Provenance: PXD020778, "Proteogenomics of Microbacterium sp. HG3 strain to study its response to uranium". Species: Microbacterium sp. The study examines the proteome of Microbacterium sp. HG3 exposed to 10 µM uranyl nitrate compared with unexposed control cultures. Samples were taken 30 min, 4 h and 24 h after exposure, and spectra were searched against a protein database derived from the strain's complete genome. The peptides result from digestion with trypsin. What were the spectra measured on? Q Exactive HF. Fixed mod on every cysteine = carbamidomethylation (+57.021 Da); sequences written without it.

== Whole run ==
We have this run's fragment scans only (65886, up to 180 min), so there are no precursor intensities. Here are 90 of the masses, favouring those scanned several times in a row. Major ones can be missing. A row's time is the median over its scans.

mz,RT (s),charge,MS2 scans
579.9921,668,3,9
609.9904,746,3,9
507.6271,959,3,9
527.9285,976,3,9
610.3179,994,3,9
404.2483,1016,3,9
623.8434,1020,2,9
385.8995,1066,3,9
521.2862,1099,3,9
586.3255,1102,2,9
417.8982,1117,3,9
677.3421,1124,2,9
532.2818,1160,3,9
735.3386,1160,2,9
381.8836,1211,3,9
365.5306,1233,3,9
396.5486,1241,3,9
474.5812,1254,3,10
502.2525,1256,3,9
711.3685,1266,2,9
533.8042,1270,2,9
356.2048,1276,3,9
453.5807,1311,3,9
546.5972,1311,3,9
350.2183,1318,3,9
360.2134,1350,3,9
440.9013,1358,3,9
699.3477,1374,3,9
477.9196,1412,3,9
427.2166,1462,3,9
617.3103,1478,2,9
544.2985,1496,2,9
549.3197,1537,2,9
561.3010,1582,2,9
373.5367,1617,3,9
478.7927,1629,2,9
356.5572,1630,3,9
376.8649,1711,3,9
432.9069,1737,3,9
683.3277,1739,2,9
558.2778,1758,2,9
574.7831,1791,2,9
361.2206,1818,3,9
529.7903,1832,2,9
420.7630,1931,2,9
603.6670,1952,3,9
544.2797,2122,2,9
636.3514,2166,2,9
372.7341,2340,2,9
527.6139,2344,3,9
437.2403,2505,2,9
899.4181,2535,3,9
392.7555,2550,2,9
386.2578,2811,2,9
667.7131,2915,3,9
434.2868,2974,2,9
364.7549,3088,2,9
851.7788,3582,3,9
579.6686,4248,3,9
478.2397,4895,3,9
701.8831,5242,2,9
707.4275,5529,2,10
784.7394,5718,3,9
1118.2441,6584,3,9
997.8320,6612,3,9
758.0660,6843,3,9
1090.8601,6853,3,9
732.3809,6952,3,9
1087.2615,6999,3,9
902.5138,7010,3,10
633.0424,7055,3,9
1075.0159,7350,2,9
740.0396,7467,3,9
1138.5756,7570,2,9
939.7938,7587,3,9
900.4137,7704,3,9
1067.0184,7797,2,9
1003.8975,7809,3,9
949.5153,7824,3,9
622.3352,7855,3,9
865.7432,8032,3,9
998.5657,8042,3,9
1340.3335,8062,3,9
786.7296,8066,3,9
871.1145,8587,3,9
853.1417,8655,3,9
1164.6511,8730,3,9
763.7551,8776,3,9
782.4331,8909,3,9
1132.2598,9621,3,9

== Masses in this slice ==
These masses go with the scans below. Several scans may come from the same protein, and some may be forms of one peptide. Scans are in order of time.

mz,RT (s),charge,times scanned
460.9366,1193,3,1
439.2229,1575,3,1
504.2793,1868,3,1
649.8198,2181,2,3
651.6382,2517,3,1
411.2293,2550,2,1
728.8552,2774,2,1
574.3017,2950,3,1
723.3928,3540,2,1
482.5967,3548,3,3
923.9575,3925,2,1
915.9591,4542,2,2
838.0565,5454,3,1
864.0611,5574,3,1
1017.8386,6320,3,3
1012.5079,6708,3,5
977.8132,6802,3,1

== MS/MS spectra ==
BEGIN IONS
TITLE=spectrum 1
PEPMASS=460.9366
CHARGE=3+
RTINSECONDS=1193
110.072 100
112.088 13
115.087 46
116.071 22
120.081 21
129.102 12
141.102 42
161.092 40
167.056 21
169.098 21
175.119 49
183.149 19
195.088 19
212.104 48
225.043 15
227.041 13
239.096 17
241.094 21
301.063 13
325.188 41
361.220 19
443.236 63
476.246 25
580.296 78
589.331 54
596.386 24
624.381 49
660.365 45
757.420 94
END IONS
Candidate: KREPIPALDSVR
Reliability: 99%
Fragment assignments: imm. R-NH3 (112.088), y1 (175.119), y3 (361.220), y4 (476.246), y5 (589.331), a5 (596.386), b5 (624.381), y6 (660.365), y7 (757.420)

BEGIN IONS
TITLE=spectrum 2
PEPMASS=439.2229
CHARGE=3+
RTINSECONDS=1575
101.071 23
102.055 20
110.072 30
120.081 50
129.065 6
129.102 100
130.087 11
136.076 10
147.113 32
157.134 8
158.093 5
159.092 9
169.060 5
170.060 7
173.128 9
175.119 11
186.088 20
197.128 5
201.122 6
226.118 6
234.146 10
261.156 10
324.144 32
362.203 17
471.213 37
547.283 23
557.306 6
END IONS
Candidate: WHFIGQGQTNK
Reliability: 99%
From: Pyridoxal phosphate homeostasis protein (MLI01_10810, A0A4Y4B3K5, Microbacterium maritypicum)
Fragment assignments: imm. Q (101.071), imm. H (110.072), imm. F (120.081), y1-H2O (129.102), y1-NH3 (130.087), y1 (147.113), internal GQ-CO (158.093), imm. W (159.092), internal GQ (186.088), y2 (261.156), b2 (324.144), y3 (362.203), b3 (471.213), y5 (547.283)

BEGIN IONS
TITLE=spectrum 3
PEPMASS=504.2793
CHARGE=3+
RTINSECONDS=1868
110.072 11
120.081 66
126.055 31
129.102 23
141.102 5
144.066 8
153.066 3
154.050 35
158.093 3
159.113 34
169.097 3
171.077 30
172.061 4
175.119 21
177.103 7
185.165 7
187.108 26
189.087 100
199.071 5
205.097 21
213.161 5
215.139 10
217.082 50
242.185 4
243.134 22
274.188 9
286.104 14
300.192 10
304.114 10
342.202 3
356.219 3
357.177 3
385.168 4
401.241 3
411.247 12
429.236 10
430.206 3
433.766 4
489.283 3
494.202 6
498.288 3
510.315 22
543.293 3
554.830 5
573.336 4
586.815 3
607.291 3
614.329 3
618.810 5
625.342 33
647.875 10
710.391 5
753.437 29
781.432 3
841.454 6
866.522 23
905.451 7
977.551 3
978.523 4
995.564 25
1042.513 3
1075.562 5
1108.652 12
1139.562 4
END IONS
Candidate: SESVIELKDVHVR
Reliability: 99%
From: ABC transporter ATP-binding protein (MLI01_02770, A0A4Y4B3W7, Microbacterium maritypicum)
Fragment assignments: imm. H (110.072), y1-NH3 (158.093), internal SV-CO (159.113), internal SV-H2O (169.097), y1 (175.119), internal VI-CO (185.165), internal SV (187.108), a2 (189.087), b2-H2O (199.071), internal VI (213.161), internal IE-CO (215.139), b2 (217.082), internal LK (242.185), internal IE (243.134), y2 (274.188), b3-H2O (286.104), internal SVI (300.192), b3 (304.114), internal VIE (342.202), internal IEL (356.219), b4-H2O (385.168), y3 (411.247), internal ESVI (429.236), y7++ (433.766), y8-H2O++ (489.283), y8++ (498.288), y4 (510.315), y9++ (554.830), y5 (625.342), y11++ (647.875), y6 (753.437), y7 (866.522), y8-H2O (977.551), y8 (995.564), y9 (1108.652)

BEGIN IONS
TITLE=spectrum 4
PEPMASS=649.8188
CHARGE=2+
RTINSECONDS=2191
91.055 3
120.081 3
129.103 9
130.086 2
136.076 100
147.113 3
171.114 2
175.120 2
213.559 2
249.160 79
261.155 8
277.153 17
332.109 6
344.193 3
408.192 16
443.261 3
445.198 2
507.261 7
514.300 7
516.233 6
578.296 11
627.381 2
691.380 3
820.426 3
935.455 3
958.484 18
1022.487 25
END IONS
Candidate: YLSDEIAVM(ox)NK
Reliability: 99%
From: ABC transporter ATP-binding protein (MLI01_02770, A0A4Y4B3W7, Microbacterium maritypicum)
Fragment assignments: y1-H2O (129.103), y1-NH3 (130.086), imm. Y (136.076), y1 (147.113), internal AV (171.114), a2 (249.160), y2 (261.155), b2 (277.153), internal SDE (332.109), y3-CH4SO (344.193), y3 (408.192), y4-CH4SO (443.261), y4 (507.261), y5-CH4SO (514.300), y5 (578.296), y6-CH4SO (627.381), y6 (691.380), y7 (820.426), y8 (935.455), y9-CH4SO (958.484), y9 (1022.487)

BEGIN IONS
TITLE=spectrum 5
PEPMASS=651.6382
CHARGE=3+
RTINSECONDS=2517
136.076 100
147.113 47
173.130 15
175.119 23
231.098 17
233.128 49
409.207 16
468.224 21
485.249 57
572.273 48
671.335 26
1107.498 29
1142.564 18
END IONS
Candidate: NKGGQPYTDGTYVYFDK
Reliability: 90%
Fragment assignments: imm. Y (136.076), y1 (147.113), y3 (409.207), y7++ (468.224), b5 (485.249), y4 (572.273), y5 (671.335), y9 (1107.498)

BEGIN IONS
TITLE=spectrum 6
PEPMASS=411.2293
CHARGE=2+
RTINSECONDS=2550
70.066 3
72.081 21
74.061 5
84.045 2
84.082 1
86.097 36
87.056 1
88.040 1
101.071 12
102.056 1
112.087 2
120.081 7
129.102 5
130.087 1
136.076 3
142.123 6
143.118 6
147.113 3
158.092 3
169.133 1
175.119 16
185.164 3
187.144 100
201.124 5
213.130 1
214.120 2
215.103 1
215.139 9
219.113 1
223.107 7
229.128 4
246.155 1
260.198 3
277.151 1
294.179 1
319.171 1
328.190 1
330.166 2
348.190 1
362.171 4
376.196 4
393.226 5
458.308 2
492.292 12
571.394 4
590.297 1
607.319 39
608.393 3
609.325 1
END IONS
Candidate: TIDVFAR
Reliability: 98%
Fragment assignments: imm. V (72.081), a1 (74.061), imm. L/I (86.097), imm. D (88.040), imm. R-NH3 (112.087), imm. F (120.081), y1-NH3 (158.092), y1 (175.119), a2 (187.144), internal DV (215.103), b2 (215.139), internal FA (219.113), y2-NH3 (229.128), y2 (246.155), b3 (330.166), internal DVF (362.171), y3-NH3 (376.196), y3 (393.226), y4 (492.292), y5-NH3 (590.297), y5 (607.319)

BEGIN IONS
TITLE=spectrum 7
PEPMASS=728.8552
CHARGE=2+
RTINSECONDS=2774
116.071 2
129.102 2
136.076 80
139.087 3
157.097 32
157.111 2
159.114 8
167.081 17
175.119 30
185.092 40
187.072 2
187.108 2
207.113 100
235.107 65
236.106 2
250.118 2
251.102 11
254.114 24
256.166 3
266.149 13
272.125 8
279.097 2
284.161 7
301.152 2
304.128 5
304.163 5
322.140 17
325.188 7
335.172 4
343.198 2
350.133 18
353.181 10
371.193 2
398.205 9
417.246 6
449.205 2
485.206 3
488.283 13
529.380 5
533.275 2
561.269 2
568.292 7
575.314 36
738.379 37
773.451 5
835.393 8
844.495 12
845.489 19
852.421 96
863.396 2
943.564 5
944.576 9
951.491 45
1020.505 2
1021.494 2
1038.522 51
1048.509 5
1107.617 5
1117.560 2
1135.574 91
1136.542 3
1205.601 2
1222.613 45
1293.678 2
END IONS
Candidate: AYSPSVNYSALER
Reliability: 99%
From: DUF3073 domain-containing protein (NMQ05_02105, A0ACD4BAL3, Microbacterium maritypicum)
Fragment assignments: imm. Y (136.076), internal SP-CO (157.097), internal SV-CO (159.114), internal SP-H2O (167.081), y1 (175.119), internal SP (185.092), internal SV (187.108), a2 (207.113), b2 (235.107), internal YS (251.102), internal SPS-H2O (254.114), internal PSV-H2O (266.149), internal SPS (272.125), internal PSV (284.161), internal SVN (301.152), b3-H2O (304.128), y2 (304.163), b3 (322.140), internal SPSV (371.193), internal PSVN (398.205), y3 (417.246), y4 (488.283), internal PSVNY (561.269), y10++ (568.292), y5 (575.314), y6 (738.379), y7-NH3 (835.393), y7 (852.421), y8 (951.491), y9-H2O (1020.505), y9-NH3 (1021.494), y9 (1038.522), y10-H2O (1117.560), y10 (1135.574), y11 (1222.613)
Looks chimeric with: YADYVAEDIKIR, 2+, precursor 728.38. Ions: b3 (350.133), y4 (529.380), y6 (773.451), y8 (943.564)

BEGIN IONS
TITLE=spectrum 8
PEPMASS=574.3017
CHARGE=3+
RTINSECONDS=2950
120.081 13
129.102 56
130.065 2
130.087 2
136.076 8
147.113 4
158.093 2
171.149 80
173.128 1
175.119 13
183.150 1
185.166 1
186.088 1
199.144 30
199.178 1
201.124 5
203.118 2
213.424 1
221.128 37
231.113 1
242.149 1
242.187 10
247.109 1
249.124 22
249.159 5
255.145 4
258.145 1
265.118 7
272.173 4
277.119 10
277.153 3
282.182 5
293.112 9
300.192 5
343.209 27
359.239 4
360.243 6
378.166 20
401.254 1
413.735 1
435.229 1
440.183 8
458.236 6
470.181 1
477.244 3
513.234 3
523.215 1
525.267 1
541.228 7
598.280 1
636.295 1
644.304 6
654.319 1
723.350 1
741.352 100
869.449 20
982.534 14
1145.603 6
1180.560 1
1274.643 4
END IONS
Candidate: VVTFEYLKPGEDAPR
Reliability: 99%
Fragment assignments: imm. F (120.081), imm. Y (136.076), y1-NH3 (158.093), a2 (171.149), internal VT-CO (173.128), y1 (175.119), b2 (199.144), internal VT (201.124), internal TF-CO (221.128), internal TF-H2O (231.113), internal LK (242.187), internal TF (249.124), internal YL-CO (249.159), y2-NH3 (255.145), internal EY-CO (265.118), y2 (272.173), internal FE (277.119), internal YL (277.153), b3-H2O (282.182), internal EY (293.112), b3 (300.192), y3 (343.209), internal TFE (378.166), y8++ (435.229), internal FEY (440.183), y4 (458.236), internal TFEY (541.228), y6 (644.304), y7-H2O (723.350), y7 (741.352), y8 (869.449), y9 (982.534), y10 (1145.603), y11 (1274.643)

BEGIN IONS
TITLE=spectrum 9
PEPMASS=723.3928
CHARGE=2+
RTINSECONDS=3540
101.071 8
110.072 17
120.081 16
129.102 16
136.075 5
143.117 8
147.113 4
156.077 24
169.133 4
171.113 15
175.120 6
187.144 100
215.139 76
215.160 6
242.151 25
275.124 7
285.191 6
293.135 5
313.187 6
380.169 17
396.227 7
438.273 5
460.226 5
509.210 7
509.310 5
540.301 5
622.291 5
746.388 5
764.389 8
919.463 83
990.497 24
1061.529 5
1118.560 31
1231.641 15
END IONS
Candidate: TLLGAAPSLLESHH
Reliability: 99%
From: ABC transporter ATP-binding protein (MLI01_02770, A0A4Y4B3W7, Microbacterium maritypicum)
Fragment assignments: imm. H (110.072), internal LG-CO (143.117), y1 (156.077), internal LG (171.113), a2 (187.144), b2 (215.139), internal LGA (242.151), y2-H2O (275.124), y2 (293.135), internal LGAA (313.187), y3 (380.169), b5-H2O (438.273), y4 (509.210), b6-H2O (509.310), internal PSLLE (540.301), y5 (622.291), y8 (919.463), y9 (990.497), y10 (1061.529), y11 (1118.560), y12 (1231.641)

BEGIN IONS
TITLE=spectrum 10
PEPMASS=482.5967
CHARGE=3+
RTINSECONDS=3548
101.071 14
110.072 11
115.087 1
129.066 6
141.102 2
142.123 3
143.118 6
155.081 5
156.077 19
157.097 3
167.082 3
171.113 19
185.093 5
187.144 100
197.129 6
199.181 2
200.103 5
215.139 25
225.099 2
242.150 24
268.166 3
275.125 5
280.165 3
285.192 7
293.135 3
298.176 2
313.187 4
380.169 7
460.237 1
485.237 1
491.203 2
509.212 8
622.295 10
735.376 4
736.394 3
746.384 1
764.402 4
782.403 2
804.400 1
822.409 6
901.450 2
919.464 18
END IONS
Same neutral mass as scan 9, in a different charge state and at about the same time. Recurring here: that scan's b2, y1, y2, y3, y4, y5 and y8.
Candidate: TLLGAAPSLLESHH
Reliability: 99%
From: ABC transporter ATP-binding protein (MLI01_02770, A0A4Y4B3W7, Microbacterium maritypicum)
Fragment assignments: internal GA-CO (101.071), imm. H (110.072), internal GA (129.066), internal LG-CO (143.118), y1 (156.077), internal PS-CO (157.097), internal PS-H2O (167.082), internal LG (171.113), internal PS (185.093), a2 (187.144), b2-H2O (197.129), internal GAA (200.103), b2 (215.139), internal SH (225.099), internal LGA (242.150), y2-H2O (275.125), internal PSL-H2O (280.165), y2 (293.135), internal PSL (298.176), internal LGAA (313.187), y3 (380.169), y8++ (460.237), y4-H2O (491.203), y4 (509.212), y5 (622.295), y6 (735.376), y7-H2O (804.400), y7 (822.409), y8-H2O (901.450), y8 (919.464)

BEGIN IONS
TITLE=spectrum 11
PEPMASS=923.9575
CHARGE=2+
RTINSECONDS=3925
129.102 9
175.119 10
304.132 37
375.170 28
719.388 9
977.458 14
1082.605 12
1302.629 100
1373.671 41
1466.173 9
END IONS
Candidate: GVM(ox)AVAPLDEEPASAFAR
Reliability: 90%
From: Pyridoxal phosphate homeostasis protein (MLI01_10810, A0A4Y4B3K5, Microbacterium maritypicum)
Fragment assignments: a2 (129.102), y1 (175.119), b3 (304.132), b4 (375.170), y7 (719.388), y9 (977.458), y12 (1302.629), y13 (1373.671)

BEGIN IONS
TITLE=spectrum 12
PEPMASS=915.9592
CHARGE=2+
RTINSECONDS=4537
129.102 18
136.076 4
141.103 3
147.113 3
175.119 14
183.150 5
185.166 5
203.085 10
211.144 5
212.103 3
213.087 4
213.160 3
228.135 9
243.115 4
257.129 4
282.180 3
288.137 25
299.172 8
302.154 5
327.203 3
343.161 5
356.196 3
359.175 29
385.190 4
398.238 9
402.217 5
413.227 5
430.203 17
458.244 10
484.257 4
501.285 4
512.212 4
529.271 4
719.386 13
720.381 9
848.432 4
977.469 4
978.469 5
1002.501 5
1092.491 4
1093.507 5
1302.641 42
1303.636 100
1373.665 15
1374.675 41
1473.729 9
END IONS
Against scan 11, this peptide measures about 16.00 Da lighter. Shared peaks include scan 11's y1, y7, y9, y12 and y13. Moved by the same mass: scan 11's b3 to 288.137, b4 to 359.175.
Candidate: GVMAVAPLDEEPASAFAR
Reliability: 99%
From: Pyridoxal phosphate homeostasis protein (MLI01_10810, A0A4Y4B3K5, Microbacterium maritypicum)
Fragment assignments: a2 (129.102), y1 (175.119), internal APL (282.180), b3 (288.137), internal VMA (302.154), b4 (359.175), b5 (458.244), a6 (501.285), b6 (529.271), y7 (719.386), y8 (848.432), y9 (977.469), y9 isotope (978.469), y10 (1092.491), y12 (1302.641), y13 (1373.665)

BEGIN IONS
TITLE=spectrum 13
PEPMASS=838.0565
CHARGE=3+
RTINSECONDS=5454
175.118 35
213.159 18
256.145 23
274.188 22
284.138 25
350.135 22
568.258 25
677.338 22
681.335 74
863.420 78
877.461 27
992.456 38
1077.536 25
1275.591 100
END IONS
Candidate: MLHDALPVAECPWEWSTQWR
Reliability: 90%
Fragment assignments: y1 (175.118), internal PW-CO (256.145), internal PW (284.138), b5 (568.258), y5 (677.338), b6 (681.335), y6 (863.420), b8 (877.461), y7 (992.456), b10 (1077.536), y9 (1275.591)

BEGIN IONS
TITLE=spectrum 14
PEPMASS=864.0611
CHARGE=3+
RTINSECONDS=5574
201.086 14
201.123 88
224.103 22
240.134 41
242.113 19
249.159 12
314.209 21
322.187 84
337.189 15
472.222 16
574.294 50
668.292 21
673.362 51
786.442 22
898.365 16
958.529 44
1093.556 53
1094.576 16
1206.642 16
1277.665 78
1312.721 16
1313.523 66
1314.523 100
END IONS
Candidate: TVLYFYPAAM(ox)TPGCTTEACDFR isolated at M+3
Reliability: 85%
Also possible: other 15%
Fragment assignments: b2 (201.123), internal PAA (240.134), b3 (314.209), y2 (322.187), y5 (668.292), y7 (898.365), y11 (1313.523), y11 isotope (1314.523)

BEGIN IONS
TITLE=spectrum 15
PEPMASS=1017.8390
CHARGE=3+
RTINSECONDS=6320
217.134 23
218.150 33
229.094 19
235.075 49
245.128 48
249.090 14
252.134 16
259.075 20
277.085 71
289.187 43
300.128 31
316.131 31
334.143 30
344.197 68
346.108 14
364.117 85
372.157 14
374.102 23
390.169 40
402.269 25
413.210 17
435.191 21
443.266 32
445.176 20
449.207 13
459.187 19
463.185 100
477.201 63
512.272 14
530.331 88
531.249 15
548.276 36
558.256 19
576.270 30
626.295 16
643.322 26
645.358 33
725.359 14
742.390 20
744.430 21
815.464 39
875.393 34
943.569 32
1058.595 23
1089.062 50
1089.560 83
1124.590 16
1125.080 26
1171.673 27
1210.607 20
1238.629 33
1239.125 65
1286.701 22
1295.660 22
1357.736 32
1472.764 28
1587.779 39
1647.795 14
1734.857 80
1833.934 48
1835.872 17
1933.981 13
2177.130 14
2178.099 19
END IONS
Candidate: VSM(ox)ELGGNAPFVVFDDADLDKAVDGALAAK
Reliability: 99%
Fragment assignments: internal PF-CO (217.134), y2 (218.150), internal GGN (229.094), internal SM(ox) (235.075), internal PF (245.128), internal M(ox)E-CO (249.090), internal M(ox)E-H2O (259.075), internal M(ox)E (277.085), y3 (289.187), internal GGNA (300.128), b3-H2O (316.131), b3 (334.143), internal PFV (344.197), internal SM(ox)E-H2O (346.108), internal SM(ox)E (364.117), internal M(ox)EL-H2O (372.157), internal M(ox)EL (390.169), y4 (402.269), a4 (435.191), internal PFVV (443.266), b4-H2O (445.176), b4 (463.185), internal SM(ox)EL (477.201), b5-CH4SO (512.272), y6 (530.331), a5 (548.276), b5-H2O (558.256), b5 (576.270), y7 (645.358), y8 (744.430), y9 (815.464), b9 (875.393), y10 (943.569), y11 (1058.595), y21++ (1089.062), y21++ isotope (1089.560), y22++ (1124.590), y12 (1171.673), y25++ (1238.629), y25++ isotope (1239.125), y13 (1286.701), y14 (1357.736), y15 (1472.764), y16 (1587.779), y17 (1734.857), y18 (1833.934), y21 (2177.130)

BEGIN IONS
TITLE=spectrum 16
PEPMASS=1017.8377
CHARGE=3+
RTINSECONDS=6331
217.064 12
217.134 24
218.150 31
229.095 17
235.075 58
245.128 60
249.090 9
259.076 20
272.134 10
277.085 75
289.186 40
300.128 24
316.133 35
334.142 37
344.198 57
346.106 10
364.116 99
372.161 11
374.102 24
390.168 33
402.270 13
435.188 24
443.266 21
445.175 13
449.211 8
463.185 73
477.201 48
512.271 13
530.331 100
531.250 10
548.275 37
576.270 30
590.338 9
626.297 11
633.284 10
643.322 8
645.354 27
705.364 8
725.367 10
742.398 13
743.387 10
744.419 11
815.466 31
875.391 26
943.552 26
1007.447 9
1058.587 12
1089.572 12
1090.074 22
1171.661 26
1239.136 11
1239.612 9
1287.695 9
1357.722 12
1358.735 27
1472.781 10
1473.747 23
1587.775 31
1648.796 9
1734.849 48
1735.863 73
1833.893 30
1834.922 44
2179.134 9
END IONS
The same precursor as scan 15 and at about the same time. Shared peaks include scan 15's y9, y10, y11, y12, y14, y15, y16 and y17.
Candidate: VSM(ox)ELGGNAPFVVFDDADLDKAVDGALAAK
Reliability: 99%
Fragment assignments: y2 (218.150), y3 (289.186), internal GGNA (300.128), b3-H2O (316.133), b3 (334.142), internal PFV (344.198), internal SM(ox)E-H2O (346.106), internal SM(ox)E (364.116), internal M(ox)EL-H2O (372.161), internal M(ox)EL (390.168), y4 (402.270), a4 (435.188), internal PFVV (443.266), b4-H2O (445.175), b4 (463.185), internal SM(ox)EL (477.201), b5-CH4SO (512.271), y6 (530.331), a5 (548.275), b5 (576.270), b6 (633.284), y7 (645.354), y8 (744.419), y9 (815.466), b9 (875.391), y10 (943.552), y11 (1058.587), y12 (1171.661), y14 (1357.722), y15 (1472.781), y16 (1587.775), y17 (1734.849), y17 isotope (1735.863), y18 (1833.893)

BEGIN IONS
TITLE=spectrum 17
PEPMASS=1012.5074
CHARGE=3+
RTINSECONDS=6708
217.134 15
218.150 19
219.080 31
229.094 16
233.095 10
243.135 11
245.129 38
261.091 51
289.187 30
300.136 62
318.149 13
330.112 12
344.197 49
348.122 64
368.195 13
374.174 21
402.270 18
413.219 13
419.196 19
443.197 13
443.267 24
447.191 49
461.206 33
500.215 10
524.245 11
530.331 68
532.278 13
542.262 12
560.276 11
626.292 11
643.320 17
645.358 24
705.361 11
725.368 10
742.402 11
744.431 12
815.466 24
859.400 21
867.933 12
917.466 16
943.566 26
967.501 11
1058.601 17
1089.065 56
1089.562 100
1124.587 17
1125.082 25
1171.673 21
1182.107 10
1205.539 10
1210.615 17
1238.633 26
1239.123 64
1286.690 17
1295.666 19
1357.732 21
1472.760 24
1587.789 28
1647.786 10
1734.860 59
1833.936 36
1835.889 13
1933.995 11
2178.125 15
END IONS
Relative to scan 16, the neutral mass is about 15.99 Da lighter. Shared peaks include scan 16's y8, y9, y10, y12, y14, y15, y16 and y17. Moved by the same mass: that scan's b3 to 318.149, b4 to 447.191, b5 to 560.276, b9 to 859.400.
Candidate: VSMELGGNAPFVVFDDADLDKAVDGALAAK
Reliability: 99%
Fragment assignments: internal PF-CO (217.134), y2 (218.150), internal SM (219.080), internal GGN (229.094), internal ME-CO (233.095), internal EL (243.135), internal PF (245.129), internal ME (261.091), y3 (289.187), b3-H2O (300.136), b3 (318.149), internal SME-H2O (330.112), internal PFV (344.197), internal SME (348.122), internal MEL (374.174), y4 (402.270), a4 (419.196), internal PFVV (443.267), b4 (447.191), internal SMEL (461.206), y6 (530.331), a5 (532.278), b5-H2O (542.262), b5 (560.276), y7 (645.358), internal PFVVFD (705.361), y8 (744.431), y9 (815.466), b9 (859.400), y17++ (867.933), y18++ (917.466), y10 (943.566), y21++ (1089.065), y21++ isotope (1089.562), y22++ (1124.587), y22++ isotope (1125.082), y12 (1171.673), y25++ (1238.633), y13 (1286.690), y14 (1357.732), y15 (1472.760), y16 (1587.789), y17 (1734.860), y18 (1833.936)

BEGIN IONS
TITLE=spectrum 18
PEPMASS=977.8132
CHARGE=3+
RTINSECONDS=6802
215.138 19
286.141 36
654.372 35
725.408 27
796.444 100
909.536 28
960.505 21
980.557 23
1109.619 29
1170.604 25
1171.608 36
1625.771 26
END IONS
Candidate: AIDPSASWISAGM(ox)TGDFVEAIAAGATHLR
Reliability: 40%
Also possible: AVEPSASWISAGM(ox)TGDFVEAIAAGATHLR 15%; other 45%
The evidence is split between these peptides.
Fragment assignments, assuming the first: y6 (654.372), y7 (725.408), y8 (796.444), y9 (909.536), y10 (980.557), y11 (1109.619)

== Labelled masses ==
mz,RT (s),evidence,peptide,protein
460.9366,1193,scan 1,KREPIPALDSVR,-
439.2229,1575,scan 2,WHFIGQGQTNK,Pyridoxal phosphate homeostasis protein (A0A4Y4B3K5)
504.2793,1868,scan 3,SESVIELKDVHVR,ABC transporter ATP-binding protein (A0A4Y4B3W7)
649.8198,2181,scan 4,YLSDEIAVM(ox)NK,ABC transporter ATP-binding protein (A0A4Y4B3W7)
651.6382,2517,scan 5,NKGGQPYTDGTYVYFDK,-
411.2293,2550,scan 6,TIDVFAR,-
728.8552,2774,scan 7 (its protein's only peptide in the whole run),AYSPSVNYSALER,DUF3073 domain-containing protein (A0ACD4BAL3) (rests on one peptide)
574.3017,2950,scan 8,VVTFEYLKPGEDAPR,-
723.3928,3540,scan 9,TLLGAAPSLLESHH,ABC transporter ATP-binding protein (A0A4Y4B3W7)
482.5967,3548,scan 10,TLLGAAPSLLESHH,ABC transporter ATP-binding protein (A0A4Y4B3W7)
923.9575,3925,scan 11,GVM(ox)AVAPLDEEPASAFAR,Pyridoxal phosphate homeostasis protein (A0A4Y4B3K5)
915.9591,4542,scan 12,GVMAVAPLDEEPASAFAR,Pyridoxal phosphate homeostasis protein (A0A4Y4B3K5)
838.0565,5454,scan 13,MLHDALPVAECPWEWSTQWR,-
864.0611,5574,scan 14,TVLYFYPAAM(ox)TPGCTTEACDFR isolated at M+3,-
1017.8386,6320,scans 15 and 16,VSM(ox)ELGGNAPFVVFDDADLDKAVDGALAAK,-
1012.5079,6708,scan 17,VSMELGGNAPFVVFDDADLDKAVDGALAAK,-
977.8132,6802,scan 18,AIDPSASWISAGM(ox)TGDFVEAIAAGATHLR (only a guess),-

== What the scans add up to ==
- Scans 2, 11 and 12: 2 peptides of Pyridoxal phosphate homeostasis protein (MLI01_10810, A0A4Y4B3K5, Microbacterium maritypicum). These scans cover residues 85-95 and 167-184 of its 235 residues.
- Scans 3, 4, 9 and 10: 3 peptides of ABC transporter ATP-binding protein (MLI01_02770, A0A4Y4B3W7, Microbacterium maritypicum). These scans cover residues 2-14, 220-230 and 253-266 of its 266 residues.